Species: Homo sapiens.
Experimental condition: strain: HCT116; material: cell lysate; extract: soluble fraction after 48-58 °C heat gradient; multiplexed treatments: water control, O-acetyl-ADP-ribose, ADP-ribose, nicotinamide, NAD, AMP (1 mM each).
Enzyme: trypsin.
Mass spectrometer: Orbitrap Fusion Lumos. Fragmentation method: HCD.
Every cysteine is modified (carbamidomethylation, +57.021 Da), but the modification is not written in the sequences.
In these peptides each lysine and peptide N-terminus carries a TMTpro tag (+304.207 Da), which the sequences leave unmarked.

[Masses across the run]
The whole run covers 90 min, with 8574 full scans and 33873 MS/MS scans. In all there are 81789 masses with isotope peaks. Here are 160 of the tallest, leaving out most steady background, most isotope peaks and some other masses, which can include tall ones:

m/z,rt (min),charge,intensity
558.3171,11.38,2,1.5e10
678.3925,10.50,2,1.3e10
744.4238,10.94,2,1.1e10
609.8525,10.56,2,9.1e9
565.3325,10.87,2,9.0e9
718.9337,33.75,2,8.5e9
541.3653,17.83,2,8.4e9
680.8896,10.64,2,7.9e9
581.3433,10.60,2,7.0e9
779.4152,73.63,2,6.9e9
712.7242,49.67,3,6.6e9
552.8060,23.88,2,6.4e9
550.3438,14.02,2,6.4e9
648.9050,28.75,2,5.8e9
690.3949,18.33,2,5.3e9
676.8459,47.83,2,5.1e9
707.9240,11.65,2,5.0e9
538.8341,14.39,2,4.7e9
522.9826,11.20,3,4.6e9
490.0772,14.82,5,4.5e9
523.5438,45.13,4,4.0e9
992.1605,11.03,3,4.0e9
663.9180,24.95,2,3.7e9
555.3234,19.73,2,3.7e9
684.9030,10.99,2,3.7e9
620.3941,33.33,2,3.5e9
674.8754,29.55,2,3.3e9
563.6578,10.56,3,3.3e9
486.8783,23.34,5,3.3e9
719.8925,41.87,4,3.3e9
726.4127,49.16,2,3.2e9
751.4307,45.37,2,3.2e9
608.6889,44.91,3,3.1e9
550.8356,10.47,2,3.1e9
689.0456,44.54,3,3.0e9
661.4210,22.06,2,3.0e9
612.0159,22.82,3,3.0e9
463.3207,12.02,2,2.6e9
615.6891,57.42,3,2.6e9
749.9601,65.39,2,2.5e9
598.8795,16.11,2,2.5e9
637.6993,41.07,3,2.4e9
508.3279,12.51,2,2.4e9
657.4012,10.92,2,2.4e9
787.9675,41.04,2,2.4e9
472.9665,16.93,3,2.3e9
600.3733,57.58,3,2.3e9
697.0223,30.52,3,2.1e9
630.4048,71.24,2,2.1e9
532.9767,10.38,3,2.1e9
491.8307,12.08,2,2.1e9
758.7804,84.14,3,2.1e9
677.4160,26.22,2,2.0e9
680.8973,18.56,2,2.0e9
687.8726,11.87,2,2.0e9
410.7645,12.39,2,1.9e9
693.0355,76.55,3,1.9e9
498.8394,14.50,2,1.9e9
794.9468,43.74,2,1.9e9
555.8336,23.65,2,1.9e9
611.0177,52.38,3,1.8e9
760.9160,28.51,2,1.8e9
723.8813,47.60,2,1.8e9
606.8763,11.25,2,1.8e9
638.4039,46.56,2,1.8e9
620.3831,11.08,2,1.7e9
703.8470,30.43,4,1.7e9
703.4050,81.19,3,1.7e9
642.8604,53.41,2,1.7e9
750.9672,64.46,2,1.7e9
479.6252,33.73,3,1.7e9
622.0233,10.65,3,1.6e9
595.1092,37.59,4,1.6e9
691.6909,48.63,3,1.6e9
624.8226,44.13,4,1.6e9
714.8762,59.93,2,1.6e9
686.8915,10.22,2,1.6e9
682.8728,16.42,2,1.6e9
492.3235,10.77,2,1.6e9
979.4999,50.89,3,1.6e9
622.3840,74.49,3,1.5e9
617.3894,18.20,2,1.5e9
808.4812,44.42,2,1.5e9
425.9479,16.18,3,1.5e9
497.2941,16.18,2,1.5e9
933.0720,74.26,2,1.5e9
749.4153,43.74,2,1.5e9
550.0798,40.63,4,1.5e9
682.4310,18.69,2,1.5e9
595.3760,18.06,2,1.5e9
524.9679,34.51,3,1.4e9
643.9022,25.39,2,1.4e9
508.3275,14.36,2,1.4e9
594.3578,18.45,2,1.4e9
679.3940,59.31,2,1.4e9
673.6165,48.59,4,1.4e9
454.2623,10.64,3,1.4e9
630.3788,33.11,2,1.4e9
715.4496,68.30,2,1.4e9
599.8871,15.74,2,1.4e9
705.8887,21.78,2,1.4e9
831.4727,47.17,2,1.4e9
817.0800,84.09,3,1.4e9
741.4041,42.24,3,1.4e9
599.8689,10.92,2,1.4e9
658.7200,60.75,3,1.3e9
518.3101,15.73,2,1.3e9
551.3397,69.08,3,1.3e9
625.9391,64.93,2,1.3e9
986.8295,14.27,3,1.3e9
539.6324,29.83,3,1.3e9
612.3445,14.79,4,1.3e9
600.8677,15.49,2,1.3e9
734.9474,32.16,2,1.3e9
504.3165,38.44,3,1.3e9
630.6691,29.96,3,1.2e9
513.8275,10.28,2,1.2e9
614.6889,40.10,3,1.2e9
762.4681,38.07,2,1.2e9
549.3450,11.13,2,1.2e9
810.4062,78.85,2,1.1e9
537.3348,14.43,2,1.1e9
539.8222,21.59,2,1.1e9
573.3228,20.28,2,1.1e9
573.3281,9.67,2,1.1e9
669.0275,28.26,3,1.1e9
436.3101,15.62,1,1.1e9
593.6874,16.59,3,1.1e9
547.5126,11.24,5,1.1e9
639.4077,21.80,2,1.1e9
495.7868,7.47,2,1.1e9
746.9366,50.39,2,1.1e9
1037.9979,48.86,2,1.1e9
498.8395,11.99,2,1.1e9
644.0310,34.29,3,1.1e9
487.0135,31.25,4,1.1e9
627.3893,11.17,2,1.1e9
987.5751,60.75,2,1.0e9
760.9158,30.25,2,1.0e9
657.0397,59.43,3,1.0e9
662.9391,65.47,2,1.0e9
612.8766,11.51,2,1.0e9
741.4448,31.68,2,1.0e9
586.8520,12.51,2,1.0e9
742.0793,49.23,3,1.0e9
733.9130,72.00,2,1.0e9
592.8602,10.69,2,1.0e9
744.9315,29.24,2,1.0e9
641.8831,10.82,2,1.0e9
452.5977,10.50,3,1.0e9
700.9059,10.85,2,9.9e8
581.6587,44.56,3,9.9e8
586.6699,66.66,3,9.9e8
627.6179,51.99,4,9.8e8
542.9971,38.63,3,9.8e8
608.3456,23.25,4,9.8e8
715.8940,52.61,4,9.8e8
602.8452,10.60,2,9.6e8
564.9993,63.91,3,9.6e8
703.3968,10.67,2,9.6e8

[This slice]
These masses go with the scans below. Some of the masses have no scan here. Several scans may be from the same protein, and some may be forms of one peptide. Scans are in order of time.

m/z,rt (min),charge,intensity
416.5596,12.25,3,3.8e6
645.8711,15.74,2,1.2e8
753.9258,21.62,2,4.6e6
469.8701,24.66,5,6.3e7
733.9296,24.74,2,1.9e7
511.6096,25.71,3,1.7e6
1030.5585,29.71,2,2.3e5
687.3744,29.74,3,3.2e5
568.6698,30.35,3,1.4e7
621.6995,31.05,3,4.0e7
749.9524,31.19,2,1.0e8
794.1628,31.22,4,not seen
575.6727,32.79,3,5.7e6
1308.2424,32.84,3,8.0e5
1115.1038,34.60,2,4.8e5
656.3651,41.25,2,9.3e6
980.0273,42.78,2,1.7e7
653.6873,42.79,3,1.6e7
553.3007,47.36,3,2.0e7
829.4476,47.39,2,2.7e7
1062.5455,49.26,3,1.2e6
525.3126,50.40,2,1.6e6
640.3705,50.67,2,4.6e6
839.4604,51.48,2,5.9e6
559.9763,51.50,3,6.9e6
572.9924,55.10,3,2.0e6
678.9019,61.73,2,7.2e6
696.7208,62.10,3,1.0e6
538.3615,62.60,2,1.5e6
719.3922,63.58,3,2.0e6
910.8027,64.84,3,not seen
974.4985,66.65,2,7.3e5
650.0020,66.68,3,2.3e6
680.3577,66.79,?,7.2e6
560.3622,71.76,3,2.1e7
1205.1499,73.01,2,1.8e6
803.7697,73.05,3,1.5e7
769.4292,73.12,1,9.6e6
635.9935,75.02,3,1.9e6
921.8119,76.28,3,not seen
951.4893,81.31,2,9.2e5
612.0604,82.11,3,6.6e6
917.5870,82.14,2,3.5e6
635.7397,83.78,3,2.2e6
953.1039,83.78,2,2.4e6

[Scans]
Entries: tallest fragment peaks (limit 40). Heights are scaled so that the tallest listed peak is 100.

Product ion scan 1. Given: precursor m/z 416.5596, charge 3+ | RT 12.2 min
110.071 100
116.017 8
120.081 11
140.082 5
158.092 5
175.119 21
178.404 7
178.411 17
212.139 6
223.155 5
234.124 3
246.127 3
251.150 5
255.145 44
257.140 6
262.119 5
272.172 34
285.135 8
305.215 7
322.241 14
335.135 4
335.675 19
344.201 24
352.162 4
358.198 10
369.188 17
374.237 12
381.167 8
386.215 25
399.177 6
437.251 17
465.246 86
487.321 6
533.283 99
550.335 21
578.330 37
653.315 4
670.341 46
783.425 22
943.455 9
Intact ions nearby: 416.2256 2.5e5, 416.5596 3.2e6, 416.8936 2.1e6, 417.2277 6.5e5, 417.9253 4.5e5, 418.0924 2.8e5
Annotated peaks: 175.119 -> y(1), 272.172 -> y(2), 386.215 -> y(3), 533.283 -> y(4), 670.341 -> y(5), 335.675 -> y(5)^2, 783.425 -> y(6), 465.246 -> b(1), 578.330 -> b(2), 358.198 -> b(3)^2, 158.092 -> y(1)-NH3, 255.145 -> y(2)-NH3, 369.188 -> y(3)-NH3, 653.315 -> y(5)-NH3, 437.251 -> a(1), 550.335 -> a(2), 223.155 -> internal LH-CO, 234.124 -> internal FN-CO, 251.150 -> internal LH, 257.140 -> internal HF-CO, 262.119 -> internal FN, 285.135 -> internal HF, 399.177 -> internal HFN, 110.071 -> immonium H, 120.081 -> immonium F, 305.215 -> tag ion
Leading candidate: CLHFNPR (confidence 0.99)
Protein: Galectin-1 (LGALS1, P09382)

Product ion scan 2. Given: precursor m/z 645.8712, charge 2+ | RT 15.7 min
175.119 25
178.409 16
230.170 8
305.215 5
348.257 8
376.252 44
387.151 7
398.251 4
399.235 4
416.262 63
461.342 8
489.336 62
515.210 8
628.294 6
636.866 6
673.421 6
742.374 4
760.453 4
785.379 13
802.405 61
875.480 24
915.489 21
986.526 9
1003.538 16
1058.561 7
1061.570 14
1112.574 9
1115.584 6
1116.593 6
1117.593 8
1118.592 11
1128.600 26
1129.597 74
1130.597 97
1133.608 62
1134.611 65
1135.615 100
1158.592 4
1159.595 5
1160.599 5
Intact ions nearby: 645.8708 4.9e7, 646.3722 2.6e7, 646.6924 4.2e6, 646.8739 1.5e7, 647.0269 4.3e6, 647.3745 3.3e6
Annotated peaks: 175.119 -> y(1), 416.262 -> y(3), 802.405 -> y(7), 915.489 -> y(8), 376.252 -> b(1), 489.336 -> b(2), 673.421 -> b(4), 760.453 -> b(5), 875.480 -> b(6), 1003.538 -> b(7), 398.251 -> y(3)-H2O, 399.235 -> y(3)-NH3, 785.379 -> y(7)-NH3, 348.257 -> a(1), 461.342 -> a(2), 636.866 -> prec-H2O^2, 387.151 -> internal PSSD, 515.210 -> internal PSSDQ, 628.294 -> internal PSSDQI, 305.215 -> tag ion
Leading candidate: AIPSSDQIR (confidence 0.99)
Protein: Protein ERGIC-53 (LMAN1, P49257)

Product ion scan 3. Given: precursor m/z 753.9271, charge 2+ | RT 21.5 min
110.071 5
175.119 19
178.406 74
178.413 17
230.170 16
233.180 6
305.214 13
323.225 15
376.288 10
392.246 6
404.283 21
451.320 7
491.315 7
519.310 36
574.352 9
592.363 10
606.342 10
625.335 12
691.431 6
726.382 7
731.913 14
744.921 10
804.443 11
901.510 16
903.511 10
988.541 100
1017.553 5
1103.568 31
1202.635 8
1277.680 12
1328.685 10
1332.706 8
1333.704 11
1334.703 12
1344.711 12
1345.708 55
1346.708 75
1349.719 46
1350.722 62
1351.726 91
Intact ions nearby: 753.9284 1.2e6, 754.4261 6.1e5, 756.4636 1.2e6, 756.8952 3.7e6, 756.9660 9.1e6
Annotated peaks: 175.119 -> y(1), 901.510 -> y(8), 988.541 -> y(9), 1103.568 -> y(10), 404.283 -> b(1), 519.310 -> b(2), 606.342 -> b(3), 804.443 -> b(5), 903.511 -> b(6), 1017.553 -> b(7), 376.288 -> a(1), 491.315 -> a(2), 744.921 -> prec-H2O^2, 305.214 -> tag ion
Leading candidate: VDSPTVNTTLR (confidence 0.99)
Protein: Kinesin light chain 2 (KLC2, Q9H0B6)

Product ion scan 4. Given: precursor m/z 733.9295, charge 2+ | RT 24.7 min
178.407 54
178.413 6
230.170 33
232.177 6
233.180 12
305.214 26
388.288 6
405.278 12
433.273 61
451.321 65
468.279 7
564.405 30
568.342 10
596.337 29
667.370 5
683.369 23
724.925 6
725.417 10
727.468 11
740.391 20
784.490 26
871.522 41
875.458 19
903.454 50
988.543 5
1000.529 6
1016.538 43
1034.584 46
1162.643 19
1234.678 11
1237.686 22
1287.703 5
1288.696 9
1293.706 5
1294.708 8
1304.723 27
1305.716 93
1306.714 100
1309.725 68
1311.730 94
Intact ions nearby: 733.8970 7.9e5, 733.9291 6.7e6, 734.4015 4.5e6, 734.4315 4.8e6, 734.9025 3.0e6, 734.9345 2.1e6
Annotated peaks: 451.321 -> y(1), 564.405 -> y(2), 727.468 -> y(3), 784.490 -> y(4), 871.522 -> y(5), 1034.584 -> y(6), 433.273 -> b(1), 596.337 -> b(2), 683.369 -> b(3), 740.391 -> b(4), 903.454 -> b(5), 1016.538 -> b(6), 405.278 -> a(1), 568.342 -> a(2), 875.458 -> a(5), 988.543 -> a(6), 724.925 -> prec-H2O^2, 725.417 -> prec-NH3^2, 305.214 -> tag ion
Leading candidate: QYSGYLK (confidence 0.99)
Protein: Lysosomal protective protein (CTSA, P10619)

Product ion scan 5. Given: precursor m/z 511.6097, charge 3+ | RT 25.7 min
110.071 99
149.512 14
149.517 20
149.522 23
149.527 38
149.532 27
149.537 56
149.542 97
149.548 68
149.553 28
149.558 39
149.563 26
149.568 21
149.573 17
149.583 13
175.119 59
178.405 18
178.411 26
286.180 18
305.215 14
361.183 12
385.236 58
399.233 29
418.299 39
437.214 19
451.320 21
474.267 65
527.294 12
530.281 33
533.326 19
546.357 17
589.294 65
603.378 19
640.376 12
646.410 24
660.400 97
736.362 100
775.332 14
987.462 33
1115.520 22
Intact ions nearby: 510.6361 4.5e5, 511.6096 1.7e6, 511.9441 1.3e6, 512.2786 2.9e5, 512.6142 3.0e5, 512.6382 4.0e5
Annotated peaks: 175.119 -> y(1), 361.183 -> y(3), 474.267 -> y(4), 589.294 -> y(5), 736.362 -> y(6), 437.214 -> y(7)^2, 987.462 -> y(9), 1115.520 -> y(10), 418.299 -> b(1), 546.357 -> b(2), 603.378 -> b(3), 660.400 -> b(4), 399.233 -> b(5)^2, 530.281 -> b(7)^2, 110.071 -> immonium H, 305.215 -> tag ion
Leading candidate: LQGGHFDLADR (confidence 0.99)
Protein: WD repeat and FYVE domain-containing protein 3 (WDFY3, Q8IZQ1)

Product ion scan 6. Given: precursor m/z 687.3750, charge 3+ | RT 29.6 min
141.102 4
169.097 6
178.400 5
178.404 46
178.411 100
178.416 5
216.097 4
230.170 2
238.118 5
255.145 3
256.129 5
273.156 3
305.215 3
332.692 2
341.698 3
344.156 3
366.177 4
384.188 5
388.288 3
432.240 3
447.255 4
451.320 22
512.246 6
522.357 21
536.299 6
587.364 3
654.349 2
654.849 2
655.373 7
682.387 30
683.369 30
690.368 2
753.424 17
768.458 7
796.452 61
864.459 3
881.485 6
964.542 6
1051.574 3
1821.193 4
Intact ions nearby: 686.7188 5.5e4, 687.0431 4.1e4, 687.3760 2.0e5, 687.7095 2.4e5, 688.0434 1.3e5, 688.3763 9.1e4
Annotated peaks: 451.320 -> y(1), 522.357 -> y(2), 682.387 -> y(3), 341.698 -> y(3)^2, 753.424 -> y(4), 881.485 -> y(5), 536.299 -> b(3), 683.369 -> b(4), 796.452 -> b(5), 964.542 -> b(7), 1051.574 -> b(8), 864.459 -> y(5)-NH3, 655.373 -> a(4), 768.458 -> a(5), 141.102 -> internal PA-CO, 169.097 -> internal PA, 216.097 -> internal SQ, 238.118 -> internal PAS-H2O, 256.129 -> internal PAS, 344.156 -> internal SQQ, 384.188 -> internal PASQ, 512.246 -> internal PASQQ, 305.215 -> tag ion
Leading candidate: SSGFLPASQQACAK (confidence 0.99)
Protein: Transmembrane protein 214 (TMEM214, Q6NUQ4)

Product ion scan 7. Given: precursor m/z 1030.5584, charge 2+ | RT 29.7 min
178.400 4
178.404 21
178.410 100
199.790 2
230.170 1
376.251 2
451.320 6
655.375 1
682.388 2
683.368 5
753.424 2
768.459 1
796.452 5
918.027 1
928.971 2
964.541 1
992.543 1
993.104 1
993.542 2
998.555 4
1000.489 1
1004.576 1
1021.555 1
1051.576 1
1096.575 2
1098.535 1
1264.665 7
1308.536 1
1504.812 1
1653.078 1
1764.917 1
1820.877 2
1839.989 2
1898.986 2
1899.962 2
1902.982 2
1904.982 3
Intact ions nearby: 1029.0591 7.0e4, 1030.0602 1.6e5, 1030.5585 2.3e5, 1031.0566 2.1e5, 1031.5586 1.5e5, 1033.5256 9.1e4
Same neutral mass as scan 6, at another charge and at about the same time. Shared peaks include scan 6's b(4), b(5), b(7), b(8), y(1), y(3) and y(4).
Annotated peaks: 451.320 -> y(1), 682.388 -> y(3), 753.424 -> y(4), 1096.575 -> y(7), 1264.665 -> y(9), 683.368 -> b(4), 796.452 -> b(5), 964.541 -> b(7), 1051.576 -> b(8), 655.375 -> a(4), 768.459 -> a(5), 1021.555 -> prec-H2O^2
Leading candidate: SSGFLPASQQACAK (confidence 0.99)
Protein: Transmembrane protein 214 (TMEM214, Q6NUQ4)

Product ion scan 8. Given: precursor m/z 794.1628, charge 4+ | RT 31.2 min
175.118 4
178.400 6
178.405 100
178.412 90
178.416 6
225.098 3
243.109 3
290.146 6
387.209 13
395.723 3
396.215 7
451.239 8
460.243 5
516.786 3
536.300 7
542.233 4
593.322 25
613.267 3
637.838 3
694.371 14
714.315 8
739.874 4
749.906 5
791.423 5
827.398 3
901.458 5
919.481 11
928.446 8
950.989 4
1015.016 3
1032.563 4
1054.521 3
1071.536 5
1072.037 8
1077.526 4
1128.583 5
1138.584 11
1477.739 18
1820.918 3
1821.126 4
Annotated peaks: 175.118 -> y(1), 290.146 -> y(2), 542.233 -> y(4), 613.267 -> y(5), 714.315 -> y(6), 827.398 -> y(7), 928.446 -> y(8), 1138.584 -> y(10), 1477.739 -> y(13), 1071.536 -> y(19)^2, 536.300 -> b(3), 593.322 -> b(4), 791.423 -> b(6), 919.481 -> b(7), 1032.563 -> b(8), 1072.037 -> y(19)^2 13C
Leading candidate: GSSGPTQINQVVSHPNQPLTITAHDDR (confidence 0.99)
Protein: Striatin-4 (STRN4, Q9NRL3)

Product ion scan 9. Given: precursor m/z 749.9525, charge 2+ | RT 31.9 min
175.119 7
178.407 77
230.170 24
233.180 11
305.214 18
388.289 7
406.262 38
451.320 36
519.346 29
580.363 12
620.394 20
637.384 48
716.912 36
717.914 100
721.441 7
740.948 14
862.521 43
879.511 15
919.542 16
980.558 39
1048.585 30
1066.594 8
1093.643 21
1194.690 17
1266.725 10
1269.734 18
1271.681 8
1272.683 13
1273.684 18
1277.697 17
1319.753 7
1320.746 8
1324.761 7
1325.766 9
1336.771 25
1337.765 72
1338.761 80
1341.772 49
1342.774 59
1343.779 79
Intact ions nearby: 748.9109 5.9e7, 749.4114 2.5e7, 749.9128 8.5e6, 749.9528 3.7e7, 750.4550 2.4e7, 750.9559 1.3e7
Annotated peaks: 451.320 -> y(1), 580.363 -> y(2), 637.384 -> y(3), 879.511 -> y(5), 980.558 -> y(6), 1093.643 -> y(7), 406.262 -> b(1), 519.346 -> b(2), 620.394 -> b(3), 862.521 -> b(5), 919.542 -> b(6), 1048.585 -> b(7), 740.948 -> prec-H2O^2, 305.214 -> tag ion
Leading candidate: TITELGEK (confidence 0.99)
Protein: Dihydrolipoyllysine-residue succinyltransferase component of 2-oxoglutarate dehydrogenase complex, mitochondrial (DLST, P36957)

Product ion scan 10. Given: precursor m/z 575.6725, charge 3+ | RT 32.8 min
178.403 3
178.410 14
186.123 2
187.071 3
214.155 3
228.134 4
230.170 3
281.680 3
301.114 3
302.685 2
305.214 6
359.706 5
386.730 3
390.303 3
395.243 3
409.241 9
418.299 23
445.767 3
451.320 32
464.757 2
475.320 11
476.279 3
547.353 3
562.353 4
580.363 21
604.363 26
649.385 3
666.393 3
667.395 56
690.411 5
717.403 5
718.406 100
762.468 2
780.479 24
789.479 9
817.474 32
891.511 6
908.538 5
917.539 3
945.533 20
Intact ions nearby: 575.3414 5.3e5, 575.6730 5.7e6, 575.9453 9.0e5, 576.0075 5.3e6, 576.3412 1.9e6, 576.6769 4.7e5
Annotated peaks: 451.320 -> y(1), 580.363 -> y(2), 667.395 -> y(3), 780.479 -> y(4), 908.538 -> y(5), 418.299 -> b(1), 475.320 -> b(2), 604.363 -> b(3), 718.406 -> b(4), 817.474 -> b(5), 945.533 -> b(6), 562.353 -> y(2)-H2O, 281.680 -> y(2)-H2O^2, 649.385 -> y(3)-H2O, 762.468 -> y(4)-H2O, 891.511 -> y(5)-NH3, 445.767 -> y(5)-H2O^2, 390.303 -> a(1), 690.411 -> a(4), 789.479 -> a(5), 917.539 -> a(6), 187.071 -> internal GE, 228.134 -> internal VQ, 301.114 -> internal GEN, 305.214 -> tag ion
Leading candidate: IGENVQLSEK (confidence 0.99)
Protein: Membrane-associated guanylate kinase, WW and PDZ domain-containing protein 3 (MAGI3, Q5TCQ9)

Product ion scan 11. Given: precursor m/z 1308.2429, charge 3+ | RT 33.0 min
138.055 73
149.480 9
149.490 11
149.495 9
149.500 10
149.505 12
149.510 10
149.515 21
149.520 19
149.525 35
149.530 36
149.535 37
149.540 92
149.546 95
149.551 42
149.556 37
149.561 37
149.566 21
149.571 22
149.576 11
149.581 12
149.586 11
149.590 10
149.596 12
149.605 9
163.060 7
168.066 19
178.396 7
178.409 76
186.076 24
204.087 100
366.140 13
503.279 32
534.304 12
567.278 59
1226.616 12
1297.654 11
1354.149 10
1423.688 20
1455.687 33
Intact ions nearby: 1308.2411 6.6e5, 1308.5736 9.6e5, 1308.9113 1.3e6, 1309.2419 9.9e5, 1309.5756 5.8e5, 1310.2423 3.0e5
Annotated peaks: none made
Leading candidate: unassigned

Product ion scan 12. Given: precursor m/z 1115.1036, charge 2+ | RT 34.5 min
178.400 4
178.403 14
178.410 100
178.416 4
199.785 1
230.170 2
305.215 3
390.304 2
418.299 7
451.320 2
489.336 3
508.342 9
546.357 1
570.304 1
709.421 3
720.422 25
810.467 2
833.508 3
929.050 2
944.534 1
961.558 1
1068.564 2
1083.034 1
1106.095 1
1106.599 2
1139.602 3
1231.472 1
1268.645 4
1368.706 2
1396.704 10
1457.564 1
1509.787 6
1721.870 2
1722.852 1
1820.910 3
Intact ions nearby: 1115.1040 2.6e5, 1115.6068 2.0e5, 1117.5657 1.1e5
Annotated peaks: 451.320 -> y(1), 508.342 -> y(2), 720.422 -> y(4), 833.508 -> y(5), 961.558 -> y(6), 418.299 -> b(1), 489.336 -> b(2), 546.357 -> b(3), 709.421 -> b(4), 810.467 -> b(5), 1068.564 -> b(8), 1139.602 -> b(9), 1268.645 -> b(10), 1396.704 -> b(11), 1509.787 -> b(12), 1721.870 -> b(14), 944.534 -> y(6)-NH3, 1722.852 -> y(14)-H2O, 390.304 -> a(1), 1368.706 -> a(11), 1106.095 -> prec-H2O^2, 1106.599 -> prec-NH3^2, 305.215 -> tag ion
Leading candidate: IAGYTGSNAEQIPDGK (confidence 0.99)
Protein: Membrane-associated guanylate kinase, WW and PDZ domain-containing protein 3 (MAGI3, Q5TCQ9)

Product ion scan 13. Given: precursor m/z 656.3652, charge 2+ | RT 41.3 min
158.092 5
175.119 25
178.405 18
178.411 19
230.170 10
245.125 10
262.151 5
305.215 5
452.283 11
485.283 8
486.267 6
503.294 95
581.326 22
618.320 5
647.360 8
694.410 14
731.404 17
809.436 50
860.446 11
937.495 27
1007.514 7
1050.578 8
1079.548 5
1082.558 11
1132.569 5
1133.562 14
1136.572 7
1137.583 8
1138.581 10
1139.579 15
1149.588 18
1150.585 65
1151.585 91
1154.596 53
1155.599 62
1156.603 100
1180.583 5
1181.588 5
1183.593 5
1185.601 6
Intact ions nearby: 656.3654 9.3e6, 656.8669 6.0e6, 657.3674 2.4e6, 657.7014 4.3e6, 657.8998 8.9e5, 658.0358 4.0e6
Annotated peaks: 175.119 -> y(1), 262.151 -> y(2), 503.294 -> y(4), 618.320 -> y(5), 731.404 -> y(6), 860.446 -> y(7), 452.283 -> b(1), 581.326 -> b(2), 694.410 -> b(3), 809.436 -> b(4), 937.495 -> b(5), 1050.578 -> b(6), 158.092 -> y(1)-NH3, 245.125 -> y(2)-NH3, 485.283 -> y(4)-H2O, 486.267 -> y(4)-NH3, 647.360 -> prec-H2O^2, 305.215 -> tag ion
Leading candidate: FEIDQLSR (confidence 0.99)
Protein: Kinesin-like protein KIF15 (KIF15, Q9NS87)

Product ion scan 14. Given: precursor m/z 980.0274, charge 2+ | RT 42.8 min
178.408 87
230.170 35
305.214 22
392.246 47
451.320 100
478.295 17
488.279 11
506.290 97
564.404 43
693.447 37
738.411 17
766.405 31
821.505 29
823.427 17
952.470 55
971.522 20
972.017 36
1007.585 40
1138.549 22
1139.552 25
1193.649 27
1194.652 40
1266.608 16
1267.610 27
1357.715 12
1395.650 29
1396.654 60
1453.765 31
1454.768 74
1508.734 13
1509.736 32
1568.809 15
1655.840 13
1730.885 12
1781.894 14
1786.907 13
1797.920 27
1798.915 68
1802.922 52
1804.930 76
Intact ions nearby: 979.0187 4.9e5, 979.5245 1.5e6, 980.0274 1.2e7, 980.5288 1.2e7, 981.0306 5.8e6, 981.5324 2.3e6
Annotated peaks: 451.320 -> y(1), 564.404 -> y(2), 693.447 -> y(3), 821.505 -> y(4), 1007.585 -> y(5), 1193.649 -> y(7), 1453.765 -> y(9), 392.246 -> b(1), 506.290 -> b(2), 766.405 -> b(4), 823.427 -> b(5), 952.470 -> b(6), 1138.549 -> b(7), 1266.608 -> b(8), 1395.650 -> b(9), 1508.734 -> b(10), 488.279 -> b(2)-H2O, 478.295 -> a(2), 738.411 -> a(4), 971.522 -> prec-NH3^2, 305.214 -> tag ion, 972.017 -> prec-NH3^2 13C, 1139.552 -> b(7) 13C, 1194.652 -> y(7) 13C
Leading candidate: SNPYGEWQEIK (confidence 0.99)
Protein: WW domain-binding protein 4 (WBP4, O75554)

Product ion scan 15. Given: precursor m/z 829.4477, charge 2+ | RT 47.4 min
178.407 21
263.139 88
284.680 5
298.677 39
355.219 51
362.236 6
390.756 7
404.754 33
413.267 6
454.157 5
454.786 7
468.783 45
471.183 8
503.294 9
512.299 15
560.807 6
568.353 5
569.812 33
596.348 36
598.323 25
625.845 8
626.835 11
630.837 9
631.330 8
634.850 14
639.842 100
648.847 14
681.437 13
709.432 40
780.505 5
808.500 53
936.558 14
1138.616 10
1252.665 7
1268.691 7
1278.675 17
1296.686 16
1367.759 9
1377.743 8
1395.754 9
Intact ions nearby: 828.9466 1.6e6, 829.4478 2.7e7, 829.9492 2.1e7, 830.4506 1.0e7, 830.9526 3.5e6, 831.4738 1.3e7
Annotated peaks: 263.139 -> y(2), 362.236 -> b(1), 596.348 -> b(3), 709.432 -> b(4), 808.500 -> b(5), 936.558 -> b(6), 468.783 -> b(6)^2, 512.299 -> b(7)^2, 1138.616 -> b(8), 569.812 -> b(8)^2, 598.323 -> b(9)^2, 1296.686 -> b(10), 648.847 -> b(10)^2, 1395.754 -> b(11), 503.294 -> b(7)-H2O^2, 560.807 -> b(8)-H2O^2, 1278.675 -> b(10)-H2O, 639.842 -> b(10)-H2O^2, 1377.743 -> b(11)-H2O, 568.353 -> a(3), 681.437 -> a(4), 780.505 -> a(5), 1268.691 -> a(10), 1367.759 -> a(11)
Leading candidate: GPHLVQSDGTVPF (confidence 0.99)
Protein: Protein ERGIC-53 (LMAN1, P49257)

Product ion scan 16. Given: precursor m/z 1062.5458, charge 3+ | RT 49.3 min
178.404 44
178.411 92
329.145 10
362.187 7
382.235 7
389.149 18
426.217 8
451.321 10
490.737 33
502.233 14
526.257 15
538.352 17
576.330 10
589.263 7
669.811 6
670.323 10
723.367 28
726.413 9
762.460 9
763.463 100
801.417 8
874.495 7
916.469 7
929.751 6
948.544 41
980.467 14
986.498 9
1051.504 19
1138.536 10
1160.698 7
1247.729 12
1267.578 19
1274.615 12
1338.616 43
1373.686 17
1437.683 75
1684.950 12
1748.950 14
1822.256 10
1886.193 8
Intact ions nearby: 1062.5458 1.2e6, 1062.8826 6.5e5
Annotated peaks: 451.321 -> y(1), 538.352 -> y(2), 763.463 -> y(4), 382.235 -> y(4)^2, 948.544 -> y(6), 1160.698 -> y(8), 1247.729 -> y(9), 1748.950 -> y(14), 576.330 -> b(3), 723.367 -> b(4), 980.467 -> b(6), 1051.504 -> b(7), 1138.536 -> b(8), 1267.578 -> b(9), 1338.616 -> b(10), 1437.683 -> b(11), 874.495 -> y(5)-NH3, 1684.950 -> y(14)-CH4SO, 916.469 -> b(6)-CH4SO, 1274.615 -> b(10)-CH4SO, 1373.686 -> b(11)-CH4SO, 329.145 -> internal QEA, 389.149 -> internal PSGM[Oxidation], 502.233 -> internal PSGM[Oxidation]L, 589.263 -> internal PSGM[Oxidation]LS
Leading candidate: AEAM[Oxidation]QEASEAVPSGM[Oxidation]LSVLGQPQSK (confidence 0.99)
Protein: Malonyl-CoA-acyl carrier protein transacylase, mitochondrial (MCAT, Q8IVS2)

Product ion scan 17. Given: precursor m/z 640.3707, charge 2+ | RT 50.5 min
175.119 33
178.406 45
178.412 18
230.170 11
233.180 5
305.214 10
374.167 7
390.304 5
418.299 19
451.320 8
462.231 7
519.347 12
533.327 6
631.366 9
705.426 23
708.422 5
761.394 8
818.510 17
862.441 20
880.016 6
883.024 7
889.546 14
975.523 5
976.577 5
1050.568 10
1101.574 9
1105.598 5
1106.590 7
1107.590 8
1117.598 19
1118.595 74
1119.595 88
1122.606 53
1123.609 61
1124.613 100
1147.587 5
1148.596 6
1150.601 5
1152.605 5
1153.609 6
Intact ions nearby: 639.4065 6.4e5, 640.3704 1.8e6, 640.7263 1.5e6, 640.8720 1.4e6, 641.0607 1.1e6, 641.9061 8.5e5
Annotated peaks: 175.119 -> y(1), 462.231 -> y(4), 761.394 -> y(6), 862.441 -> y(7), 418.299 -> b(1), 519.347 -> b(2), 705.426 -> b(3), 818.510 -> b(4), 889.546 -> b(5), 976.577 -> b(6), 374.167 -> y(3)-NH3, 390.304 -> a(1), 631.366 -> prec-H2O^2, 305.214 -> tag ion
Leading candidate: LTWLASER (confidence 0.99)
Protein: GON-4-like protein (GON4L, Q3T8J9)

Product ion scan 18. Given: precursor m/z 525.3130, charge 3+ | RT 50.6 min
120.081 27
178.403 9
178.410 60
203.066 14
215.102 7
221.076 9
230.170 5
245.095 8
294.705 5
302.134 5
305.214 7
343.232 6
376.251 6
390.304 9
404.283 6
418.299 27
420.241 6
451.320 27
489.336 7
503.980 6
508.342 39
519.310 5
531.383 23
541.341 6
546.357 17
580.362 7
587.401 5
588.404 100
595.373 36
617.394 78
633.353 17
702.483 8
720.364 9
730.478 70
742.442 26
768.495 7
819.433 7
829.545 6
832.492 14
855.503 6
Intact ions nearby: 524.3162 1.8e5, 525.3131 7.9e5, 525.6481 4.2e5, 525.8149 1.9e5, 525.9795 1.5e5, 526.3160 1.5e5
Annotated peaks: none made
Leading candidate: not identified

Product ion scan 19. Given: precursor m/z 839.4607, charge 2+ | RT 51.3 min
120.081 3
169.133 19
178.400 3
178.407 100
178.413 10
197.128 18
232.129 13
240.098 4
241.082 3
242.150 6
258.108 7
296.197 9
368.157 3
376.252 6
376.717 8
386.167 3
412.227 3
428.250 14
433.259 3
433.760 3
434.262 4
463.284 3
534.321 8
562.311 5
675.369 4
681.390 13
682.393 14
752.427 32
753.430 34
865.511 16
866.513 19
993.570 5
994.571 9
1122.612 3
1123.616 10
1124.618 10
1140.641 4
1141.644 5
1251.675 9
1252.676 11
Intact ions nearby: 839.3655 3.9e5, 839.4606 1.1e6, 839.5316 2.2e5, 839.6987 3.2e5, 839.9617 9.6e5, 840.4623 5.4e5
Annotated peaks: 232.129 -> y(2), 428.250 -> y(4), 376.252 -> b(1), 463.284 -> b(2), 534.321 -> b(3), 681.390 -> b(4), 752.427 -> b(5), 865.511 -> b(6), 993.570 -> b(7), 1122.612 -> b(8), 296.197 -> internal PVV, 368.157 -> internal QEQ-H2O, 386.167 -> internal QEQ, 120.081 -> immonium F
Leading candidate: ASAFALQEQPVVN (confidence 0.99)
Protein: Dihydrolipoyllysine-residue succinyltransferase component of 2-oxoglutarate dehydrogenase complex, mitochondrial (DLST, P36957)

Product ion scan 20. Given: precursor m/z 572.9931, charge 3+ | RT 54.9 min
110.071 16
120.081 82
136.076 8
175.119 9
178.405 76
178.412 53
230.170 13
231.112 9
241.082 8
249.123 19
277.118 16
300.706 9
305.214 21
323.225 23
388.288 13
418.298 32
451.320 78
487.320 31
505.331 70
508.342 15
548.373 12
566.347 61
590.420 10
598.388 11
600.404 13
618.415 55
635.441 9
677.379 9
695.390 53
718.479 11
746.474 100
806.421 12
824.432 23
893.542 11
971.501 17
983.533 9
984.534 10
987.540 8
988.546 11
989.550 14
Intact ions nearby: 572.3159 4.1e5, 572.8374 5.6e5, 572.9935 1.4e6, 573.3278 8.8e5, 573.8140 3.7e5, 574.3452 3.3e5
Annotated peaks: 451.320 -> y(1), 566.347 -> y(2), 695.390 -> y(3), 824.432 -> y(4), 971.501 -> y(5), 418.298 -> b(1), 505.331 -> b(2), 618.415 -> b(3), 746.474 -> b(4), 893.542 -> b(5), 677.379 -> y(3)-H2O, 806.421 -> y(4)-H2O, 487.320 -> b(2)-H2O, 600.404 -> b(3)-H2O, 590.420 -> a(3), 718.479 -> a(4), 249.123 -> internal FE-CO, 277.118 -> internal FE, 120.081 -> immonium F, 305.214 -> tag ion
Leading candidate: LSLQFEEDK (confidence 0.99)
Protein: Kinesin-like protein KIF15 (KIF15, Q9NS87)

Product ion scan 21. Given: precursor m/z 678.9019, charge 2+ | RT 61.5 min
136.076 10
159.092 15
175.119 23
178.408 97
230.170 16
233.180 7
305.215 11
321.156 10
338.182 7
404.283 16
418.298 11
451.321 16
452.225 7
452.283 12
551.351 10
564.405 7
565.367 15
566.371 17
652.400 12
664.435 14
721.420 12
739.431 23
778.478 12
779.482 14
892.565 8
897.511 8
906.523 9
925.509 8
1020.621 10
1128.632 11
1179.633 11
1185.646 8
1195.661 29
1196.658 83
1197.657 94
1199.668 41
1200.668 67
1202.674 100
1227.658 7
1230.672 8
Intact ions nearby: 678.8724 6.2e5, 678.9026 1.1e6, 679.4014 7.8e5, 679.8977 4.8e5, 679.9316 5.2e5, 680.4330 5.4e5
Annotated peaks: 175.119 -> y(1), 338.182 -> y(2), 452.283 -> b(1), 565.367 -> b(2), 664.435 -> b(3), 778.478 -> b(4), 321.156 -> y(2)-NH3, 136.076 -> immonium Y, 305.215 -> tag ion
Leading candidate: FLVNLQYR (confidence 0.85); else none of these (confidence 0.15)
Protein: Lysosomal protective protein (CTSA, P10619)

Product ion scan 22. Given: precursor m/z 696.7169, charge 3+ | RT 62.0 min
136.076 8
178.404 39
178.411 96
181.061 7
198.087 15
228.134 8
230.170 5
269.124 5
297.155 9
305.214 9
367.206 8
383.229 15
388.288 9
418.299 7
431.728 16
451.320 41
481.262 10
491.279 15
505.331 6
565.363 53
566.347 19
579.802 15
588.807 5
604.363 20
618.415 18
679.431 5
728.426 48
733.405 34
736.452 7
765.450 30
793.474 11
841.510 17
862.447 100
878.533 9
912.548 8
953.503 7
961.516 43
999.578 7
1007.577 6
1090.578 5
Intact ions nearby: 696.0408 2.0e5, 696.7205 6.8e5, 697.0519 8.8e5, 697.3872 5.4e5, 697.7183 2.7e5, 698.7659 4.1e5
Annotated peaks: 451.320 -> y(1), 565.363 -> y(2), 728.426 -> y(3), 841.510 -> y(4), 912.548 -> y(5), 999.578 -> y(6), 491.279 -> b(2), 604.363 -> b(3), 733.405 -> b(4), 862.447 -> b(5), 961.516 -> b(6), 228.134 -> internal VQ, 136.076 -> immonium Y, 305.214 -> tag ion
Leading candidate: ADLEEVQSALYNK (confidence 0.90)
Protein: Kinesin-like protein KIF15 (KIF15, Q9NS87)

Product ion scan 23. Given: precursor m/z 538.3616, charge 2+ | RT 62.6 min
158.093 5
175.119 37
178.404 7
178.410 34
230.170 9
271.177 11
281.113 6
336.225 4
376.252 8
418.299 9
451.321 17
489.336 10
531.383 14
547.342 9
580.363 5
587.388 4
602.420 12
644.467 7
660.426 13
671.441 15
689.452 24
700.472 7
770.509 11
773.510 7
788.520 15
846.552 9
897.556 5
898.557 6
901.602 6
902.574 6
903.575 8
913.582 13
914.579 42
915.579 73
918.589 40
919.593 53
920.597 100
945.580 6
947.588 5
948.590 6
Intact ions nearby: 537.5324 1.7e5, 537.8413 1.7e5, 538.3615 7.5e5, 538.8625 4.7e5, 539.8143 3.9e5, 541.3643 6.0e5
Annotated peaks: 175.119 -> y(1), 587.388 -> y(5), 700.472 -> y(6), 376.252 -> b(1), 489.336 -> b(2), 602.420 -> b(3), 689.452 -> b(4), 788.520 -> b(5), 901.602 -> b(6), 158.093 -> y(1)-NH3, 271.177 -> y(2)-NH3, 671.441 -> b(4)-H2O, 770.509 -> b(5)-H2O
Leading candidate: ALLSVLR (confidence 0.80); else ALLSVIR (confidence 0.15)
Protein: WD repeat and FYVE domain-containing protein 3 (WDFY3, Q8IZQ1) (or a close relative)

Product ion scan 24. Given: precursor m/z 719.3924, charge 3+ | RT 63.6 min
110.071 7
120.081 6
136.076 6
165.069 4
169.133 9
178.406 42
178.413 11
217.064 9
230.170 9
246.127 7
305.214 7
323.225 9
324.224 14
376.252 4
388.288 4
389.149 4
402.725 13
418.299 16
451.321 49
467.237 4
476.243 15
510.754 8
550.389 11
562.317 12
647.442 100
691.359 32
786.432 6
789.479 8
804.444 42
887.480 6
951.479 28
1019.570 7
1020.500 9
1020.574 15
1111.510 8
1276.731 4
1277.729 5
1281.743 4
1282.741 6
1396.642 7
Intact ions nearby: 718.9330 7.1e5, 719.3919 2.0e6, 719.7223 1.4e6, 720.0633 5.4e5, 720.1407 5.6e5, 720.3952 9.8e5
Annotated peaks: 451.321 -> y(1), 550.389 -> y(2), 647.442 -> y(3), 324.224 -> y(3)^2, 376.252 -> b(1), 562.317 -> b(3), 691.359 -> b(4), 804.444 -> b(5), 951.479 -> b(6), 1111.510 -> b(7), 1396.642 -> b(10), 786.432 -> b(5)-H2O, 887.480 -> b(6)-CH4SO, 389.149 -> internal CID, 305.214 -> tag ion
Leading candidate: AADELM[Oxidation]CIDGIPVK (confidence 0.99)
Protein: Membrane-associated guanylate kinase, WW and PDZ domain-containing protein 3 (MAGI3, Q5TCQ9)

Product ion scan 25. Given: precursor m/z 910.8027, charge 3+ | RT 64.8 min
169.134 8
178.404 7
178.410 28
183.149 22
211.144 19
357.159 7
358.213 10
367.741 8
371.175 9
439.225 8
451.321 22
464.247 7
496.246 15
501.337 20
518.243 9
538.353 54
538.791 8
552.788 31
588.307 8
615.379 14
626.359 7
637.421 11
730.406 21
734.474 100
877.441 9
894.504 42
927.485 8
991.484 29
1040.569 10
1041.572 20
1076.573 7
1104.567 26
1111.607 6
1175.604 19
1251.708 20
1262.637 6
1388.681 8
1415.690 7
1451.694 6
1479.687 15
Annotated peaks: 451.321 -> y(1), 538.353 -> y(2), 637.421 -> y(3), 734.474 -> y(4), 367.741 -> y(4)^2, 894.504 -> y(5), 1041.572 -> y(6), 1251.708 -> y(8), 626.359 -> y(8)^2, 927.485 -> y(14)^2, 501.337 -> b(2), 615.379 -> b(3), 730.406 -> b(4), 877.441 -> b(5), 991.484 -> b(6), 1104.567 -> b(7), 1175.604 -> b(8), 1262.637 -> b(9), 1479.687 -> b(11), 1040.569 -> b(7)-CH4SO, 1111.607 -> b(8)-CH4SO, 1415.690 -> b(11)-CH4SO, 1076.573 -> a(7), 1451.694 -> a(11), 183.149 -> internal PL-CO, 211.144 -> internal PL, 357.159 -> internal CPV, 358.213 -> internal PLF, 371.175 -> internal CPL, 518.243 -> internal CPLF
Leading candidate: PVNDM[Oxidation]NIASGCPLFCPVSK (confidence 0.99)
Protein: TNF receptor-associated factor 2 (TRAF2, Q12933)

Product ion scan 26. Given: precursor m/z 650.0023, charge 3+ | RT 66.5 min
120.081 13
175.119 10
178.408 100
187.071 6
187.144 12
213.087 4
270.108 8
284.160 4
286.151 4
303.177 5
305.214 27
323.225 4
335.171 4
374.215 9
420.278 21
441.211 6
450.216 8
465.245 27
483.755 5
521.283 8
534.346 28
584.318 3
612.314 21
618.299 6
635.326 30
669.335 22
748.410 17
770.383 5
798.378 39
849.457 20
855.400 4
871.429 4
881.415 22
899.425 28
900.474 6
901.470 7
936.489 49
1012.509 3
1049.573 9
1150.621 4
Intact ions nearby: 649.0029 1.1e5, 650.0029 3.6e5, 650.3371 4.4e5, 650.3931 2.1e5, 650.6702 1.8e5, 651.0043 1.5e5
Annotated peaks: 175.119 -> y(1), 303.177 -> y(2), 374.215 -> y(3), 521.283 -> y(4), 635.326 -> y(5), 748.410 -> y(6), 849.457 -> y(7), 936.489 -> y(8), 1049.573 -> y(9), 1150.621 -> y(10), 465.245 -> b(1), 612.314 -> b(2), 669.335 -> b(3), 798.378 -> b(4), 899.425 -> b(5), 1012.509 -> b(6), 286.151 -> y(2)-NH3, 618.299 -> y(5)-NH3, 881.415 -> b(5)-H2O, 584.318 -> a(2), 770.383 -> a(4), 871.429 -> a(5), 187.071 -> internal GE, 120.081 -> immonium F, 305.214 -> tag ion
Leading candidate: CFGETLSTLNFAQR (confidence 0.99)
Protein: Kinesin-like protein KIF15 (KIF15, Q9NS87)

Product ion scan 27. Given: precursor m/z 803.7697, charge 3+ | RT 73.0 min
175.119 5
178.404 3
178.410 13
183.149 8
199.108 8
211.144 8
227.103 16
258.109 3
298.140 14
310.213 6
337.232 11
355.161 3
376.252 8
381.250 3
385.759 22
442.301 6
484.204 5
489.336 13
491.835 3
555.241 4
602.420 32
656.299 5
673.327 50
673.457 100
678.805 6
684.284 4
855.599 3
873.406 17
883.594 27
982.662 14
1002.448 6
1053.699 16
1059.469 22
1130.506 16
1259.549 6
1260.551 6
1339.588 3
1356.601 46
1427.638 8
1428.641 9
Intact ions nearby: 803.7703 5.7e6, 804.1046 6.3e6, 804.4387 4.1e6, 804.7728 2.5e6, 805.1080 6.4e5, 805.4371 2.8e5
Annotated peaks: 175.119 -> y(1), 673.327 -> y(6), 873.406 -> y(8), 1002.448 -> y(9), 1059.469 -> y(10), 1130.506 -> y(11), 1259.549 -> y(12), 1356.601 -> y(13), 678.805 -> y(13)^2, 1427.638 -> y(14), 376.252 -> b(1), 489.336 -> b(2), 602.420 -> b(3), 673.457 -> b(4), 883.594 -> b(6), 982.662 -> b(7), 1053.699 -> b(8), 656.299 -> y(6)-NH3, 1339.588 -> y(13)-NH3, 855.599 -> a(6), 183.149 -> internal PL-CO, 199.108 -> internal PE-CO, 211.144 -> internal PL, 227.103 -> internal PE, 258.109 -> internal QE, 298.140 -> internal APE, 310.213 -> internal PLV, 355.161 -> internal PEAG, 381.250 -> internal APLV, 484.204 -> internal PEAGE, 555.241 -> internal PEAGEA, 1260.551 -> y(12) 13C, 1428.641 -> y(14) 13C
Leading candidate: ALLAPLVAPEAGEAEPGSQER (confidence 0.99)
Protein: Kinesin light chain 2 (KLC2, Q9H0B6)

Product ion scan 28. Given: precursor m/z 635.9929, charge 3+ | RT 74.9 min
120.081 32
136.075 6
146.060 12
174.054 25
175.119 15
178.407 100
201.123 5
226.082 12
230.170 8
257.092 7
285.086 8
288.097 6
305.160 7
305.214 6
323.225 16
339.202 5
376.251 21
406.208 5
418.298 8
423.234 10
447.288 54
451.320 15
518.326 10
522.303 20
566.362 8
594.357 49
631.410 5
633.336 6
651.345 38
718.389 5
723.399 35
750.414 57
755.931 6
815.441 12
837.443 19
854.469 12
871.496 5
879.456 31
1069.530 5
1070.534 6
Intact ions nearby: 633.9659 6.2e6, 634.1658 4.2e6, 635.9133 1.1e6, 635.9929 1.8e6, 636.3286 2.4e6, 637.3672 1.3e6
Annotated peaks: 175.119 -> y(1), 423.234 -> y(3), 522.303 -> y(4), 651.345 -> y(5), 750.414 -> y(6), 879.456 -> y(7), 1069.530 -> y(8), 376.251 -> b(1), 447.288 -> b(2), 594.357 -> b(3), 723.399 -> b(4), 837.443 -> b(5), 305.160 -> y(2)-NH3, 406.208 -> y(3)-NH3, 633.336 -> y(5)-H2O, 566.362 -> a(3), 201.123 -> internal VT, 120.081 -> immonium F, 305.214 -> tag ion, 1070.534 -> y(8) 13C
Leading candidate: AAFENW[Trp->Kynurenin]EVEVTFR (confidence 0.90)
Protein: Protein ERGIC-53 (LMAN1, P49257)

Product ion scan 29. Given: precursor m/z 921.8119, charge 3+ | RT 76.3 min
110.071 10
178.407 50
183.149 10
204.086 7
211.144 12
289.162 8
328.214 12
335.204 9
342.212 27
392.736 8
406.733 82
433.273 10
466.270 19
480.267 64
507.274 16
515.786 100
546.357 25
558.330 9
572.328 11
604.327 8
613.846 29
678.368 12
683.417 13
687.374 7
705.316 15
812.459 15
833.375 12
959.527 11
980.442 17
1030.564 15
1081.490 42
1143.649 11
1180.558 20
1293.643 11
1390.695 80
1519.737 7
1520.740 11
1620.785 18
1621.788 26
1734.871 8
Annotated peaks: 289.162 -> y(2), 705.316 -> y(6), 833.375 -> y(7), 980.442 -> y(8), 1081.490 -> y(9), 1180.558 -> y(10), 1293.643 -> y(11), 1390.695 -> y(12), 1519.737 -> y(13), 1620.785 -> y(14), 433.273 -> b(1), 546.357 -> b(2), 683.417 -> b(3), 342.212 -> b(3)^2, 812.459 -> b(4), 406.733 -> b(4)^2, 959.527 -> b(5), 480.267 -> b(5)^2, 1030.564 -> b(6), 515.786 -> b(6)^2, 1143.649 -> b(7), 572.328 -> b(7)^2, 687.374 -> b(9)^2, 507.274 -> b(6)-NH3^2, 613.846 -> b(8)-H2O^2, 678.368 -> b(9)-H2O^2, 183.149 -> internal PL-CO, 211.144 -> internal PL, 558.330 -> internal PLVTF, 110.071 -> immonium H, 1520.740 -> y(13) 13C, 1621.788 -> y(14) 13C
Leading candidate: QLHEFAITEPLVTFQGETENR (confidence 0.99)
Protein: Centrosomal protein of 55 kDa (CEP55, Q53EZ4)

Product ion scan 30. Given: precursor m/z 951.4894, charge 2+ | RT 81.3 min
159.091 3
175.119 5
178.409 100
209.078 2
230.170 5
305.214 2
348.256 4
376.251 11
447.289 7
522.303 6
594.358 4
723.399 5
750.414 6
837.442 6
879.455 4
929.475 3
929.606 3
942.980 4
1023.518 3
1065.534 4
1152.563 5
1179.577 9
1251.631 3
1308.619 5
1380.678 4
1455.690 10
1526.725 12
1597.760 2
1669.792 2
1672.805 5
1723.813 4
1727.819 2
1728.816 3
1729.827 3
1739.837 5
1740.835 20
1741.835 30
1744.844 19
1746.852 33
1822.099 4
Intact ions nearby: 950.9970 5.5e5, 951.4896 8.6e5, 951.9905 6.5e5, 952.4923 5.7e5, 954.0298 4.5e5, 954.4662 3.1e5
Relative to scan 28, the neutral mass is about 3.99 Da lighter. The peaks in common include scan 28's b(2), b(3), b(4), b(5), y(1), y(4), y(6) and y(7). Shifted by that mass: scan 28's y(8) to 1065.534.
Annotated peaks: 175.119 -> y(1), 522.303 -> y(4), 750.414 -> y(6), 879.455 -> y(7), 1065.534 -> y(8), 1179.577 -> y(9), 1308.619 -> y(10), 1455.690 -> y(11), 1526.725 -> y(12), 376.251 -> b(1), 447.289 -> b(2), 594.358 -> b(3), 723.399 -> b(4), 837.442 -> b(5), 1023.518 -> b(6), 1152.563 -> b(7), 1251.631 -> b(8), 1380.678 -> b(9), 348.256 -> a(1), 942.980 -> prec-NH3^2, 159.091 -> immonium W, 305.214 -> tag ion
Leading candidate: AAFENWEVEVTFR (confidence 0.99)
Protein: Protein ERGIC-53 (LMAN1, P49257)

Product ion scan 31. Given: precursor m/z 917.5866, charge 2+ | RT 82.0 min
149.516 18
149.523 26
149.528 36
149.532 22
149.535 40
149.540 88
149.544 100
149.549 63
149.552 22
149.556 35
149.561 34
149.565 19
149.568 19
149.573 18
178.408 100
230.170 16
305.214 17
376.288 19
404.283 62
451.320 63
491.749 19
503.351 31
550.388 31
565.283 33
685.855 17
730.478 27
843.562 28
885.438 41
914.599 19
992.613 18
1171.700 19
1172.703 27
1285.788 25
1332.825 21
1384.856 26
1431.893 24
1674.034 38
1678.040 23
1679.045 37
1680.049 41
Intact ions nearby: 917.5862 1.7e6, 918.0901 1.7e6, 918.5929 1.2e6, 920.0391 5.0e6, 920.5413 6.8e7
Annotated peaks: 451.320 -> y(1), 550.388 -> y(2), 404.283 -> b(1), 503.351 -> b(2), 730.478 -> b(5), 843.562 -> b(6), 914.599 -> b(7), 1171.700 -> b(9), 376.288 -> a(1), 305.214 -> tag ion, 1172.703 -> b(9) 13C
Leading candidate: VVGGILAQEIVK (confidence 0.99)
Protein: SUMO-activating enzyme subunit 1 (SAE1, Q9UBE0)

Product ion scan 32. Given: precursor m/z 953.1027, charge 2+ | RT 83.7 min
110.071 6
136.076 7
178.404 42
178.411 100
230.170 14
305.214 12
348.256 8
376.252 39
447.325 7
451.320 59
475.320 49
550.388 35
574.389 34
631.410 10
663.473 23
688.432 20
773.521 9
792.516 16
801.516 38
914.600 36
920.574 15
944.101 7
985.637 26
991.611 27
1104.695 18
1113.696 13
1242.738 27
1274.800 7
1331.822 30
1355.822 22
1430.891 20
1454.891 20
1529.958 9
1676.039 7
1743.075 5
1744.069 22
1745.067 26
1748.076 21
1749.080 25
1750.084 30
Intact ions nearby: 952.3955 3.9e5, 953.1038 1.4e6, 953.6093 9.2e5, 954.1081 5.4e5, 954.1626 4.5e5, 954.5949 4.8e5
Against scan 31, this peptide measures about 71.03 Da heavier. The peaks in common include scan 31's y(1) and y(2). Shifted by that mass: scan 31's b(1) to 475.320 (b(2) here), b(2) to 574.389 (b(3) here), b(5) to 801.516 (b(6) here), b(6) to 914.600 (b(7) here), b(7) to 985.637 (b(8) here).
Annotated peaks: 451.320 -> y(1), 550.388 -> y(2), 663.473 -> y(3), 792.516 -> y(4), 920.574 -> y(5), 991.611 -> y(6), 1104.695 -> y(7), 1274.800 -> y(9), 1331.822 -> y(10), 1430.891 -> y(11), 1529.958 -> y(12), 376.252 -> b(1), 475.320 -> b(2), 574.389 -> b(3), 631.410 -> b(4), 688.432 -> b(5), 801.516 -> b(6), 914.600 -> b(7), 985.637 -> b(8), 1113.696 -> b(9), 1242.738 -> b(10), 1355.822 -> b(11), 1454.891 -> b(12), 348.256 -> a(1), 447.325 -> a(2), 773.521 -> a(6), 944.101 -> prec-H2O^2, 305.214 -> tag ion
Leading candidate: AVVGGILAQEIVK (confidence 0.99)
Protein: SUMO-activating enzyme subunit 1 (SAE1, Q9UBE0)

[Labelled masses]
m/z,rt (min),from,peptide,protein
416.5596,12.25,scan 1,CLHFNPR,LGALS1
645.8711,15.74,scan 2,AIPSSDQIR,LMAN1
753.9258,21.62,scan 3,VDSPTVNTTLR,KLC2
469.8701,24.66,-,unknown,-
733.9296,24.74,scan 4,QYSGYLK,CTSA
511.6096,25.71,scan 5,LQGGHFDLADR,WDFY3
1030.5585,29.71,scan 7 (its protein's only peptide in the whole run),SSGFLPASQQACAK,TMEM214 (rests on one peptide)
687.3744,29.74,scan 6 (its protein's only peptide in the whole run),SSGFLPASQQACAK,TMEM214 (rests on one peptide)
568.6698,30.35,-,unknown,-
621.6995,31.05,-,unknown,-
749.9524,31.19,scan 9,TITELGEK,DLST
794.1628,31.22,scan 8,GSSGPTQINQVVSHPNQPLTITAHDDR,STRN4
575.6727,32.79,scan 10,IGENVQLSEK,MAGI3
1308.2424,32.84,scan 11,unknown,-
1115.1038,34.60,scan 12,IAGYTGSNAEQIPDGK,MAGI3
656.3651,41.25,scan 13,FEIDQLSR,KIF15
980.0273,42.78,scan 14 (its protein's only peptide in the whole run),SNPYGEWQEIK,WBP4 (rests on one peptide)
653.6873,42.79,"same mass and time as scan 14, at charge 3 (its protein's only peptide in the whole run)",SNPYGEWQEIK,WBP4 (rests on one peptide)
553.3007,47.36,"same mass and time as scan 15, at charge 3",GPHLVQSDGTVPF,LMAN1
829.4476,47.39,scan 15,GPHLVQSDGTVPF,LMAN1
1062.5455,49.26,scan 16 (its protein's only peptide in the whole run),AEAM[Oxidation]QEASEAVPSGM[Oxidation]LSVLGQPQSK,MCAT (rests on one peptide)
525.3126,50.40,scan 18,unknown,-
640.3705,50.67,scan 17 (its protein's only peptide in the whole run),LTWLASER,GON4L (rests on one peptide)
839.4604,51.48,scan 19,ASAFALQEQPVVN,DLST
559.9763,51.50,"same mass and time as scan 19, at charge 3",ASAFALQEQPVVN,DLST
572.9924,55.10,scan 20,LSLQFEEDK,KIF15
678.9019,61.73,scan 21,FLVNLQYR,CTSA
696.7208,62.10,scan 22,ADLEEVQSALYNK,KIF15
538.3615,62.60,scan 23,ALLSVLR (I or L uncertain),WDFY3 (or a close relative)
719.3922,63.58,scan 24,AADELM[Oxidation]CIDGIPVK,MAGI3
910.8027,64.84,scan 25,PVNDM[Oxidation]NIASGCPLFCPVSK,TRAF2
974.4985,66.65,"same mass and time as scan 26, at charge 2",CFGETLSTLNFAQR,KIF15
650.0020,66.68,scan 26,CFGETLSTLNFAQR,KIF15
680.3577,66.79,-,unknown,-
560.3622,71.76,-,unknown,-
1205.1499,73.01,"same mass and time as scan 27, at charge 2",ALLAPLVAPEAGEAEPGSQER,KLC2
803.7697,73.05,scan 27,ALLAPLVAPEAGEAEPGSQER,KLC2
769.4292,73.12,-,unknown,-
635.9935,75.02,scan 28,AAFENW[Trp->Kynurenin]EVEVTFR,LMAN1
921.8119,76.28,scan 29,QLHEFAITEPLVTFQGETENR,CEP55
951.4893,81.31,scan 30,AAFENWEVEVTFR,LMAN1
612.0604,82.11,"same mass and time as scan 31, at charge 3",VVGGILAQEIVK,SAE1
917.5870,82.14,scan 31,VVGGILAQEIVK,SAE1
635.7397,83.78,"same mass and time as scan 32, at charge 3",AVVGGILAQEIVK,SAE1
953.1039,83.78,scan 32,AVVGGILAQEIVK,SAE1

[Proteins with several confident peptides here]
- Scans 2, 15, 28 and 30: 3 peptides of Protein ERGIC-53 (LMAN1, P49257). These scans cover residues 54-66, 73-81 and 99-111 of its 510 residues.
- Scans 3 and 27: 2 peptides of Kinesin light chain 2 (KLC2, Q9H0B6). These scans cover residues 37-57 and 443-453 of its 622 residues.
- Scans 4 and 21: 2 peptides of Lysosomal protective protein (CTSA, P10619). These scans cover residues 49-55 and 364-371 of its 480 residues.
- Scans 5 and 23: 2 peptides of WD repeat and FYVE domain-containing protein 3 (WDFY3, Q8IZQ1). These scans cover residues 630-636 and 2813-2823 of its 3526 residues. 1 of the peptides could also come from a close relative.
- Scans 9 and 19: 2 peptides of Dihydrolipoyllysine-residue succinyltransferase component of 2-oxoglutarate dehydrogenase complex, mitochondrial (DLST, P36957). These scans cover residues 287-299 and 346-353 of its 453 residues.
- Scans 10, 12 and 24: 3 peptides of Membrane-associated guanylate kinase, WW and PDZ domain-containing protein 3 (MAGI3, Q5TCQ9). These scans cover residues 769-782, 1316-1331 and 1400-1409 of its 1481 residues.
- Scans 13, 20, 22 and 26: 4 peptides of Kinesin-like protein KIF15 (KIF15, Q9NS87). These scans cover residues 346-359, 876-883, 916-924 and 1268-1280 of its 1388 residues.
- Scans 31 and 32: 2 peptides of SUMO-activating enzyme subunit 1 (SAE1, Q9UBE0). These scans cover residues 304-316 of its 346 residues.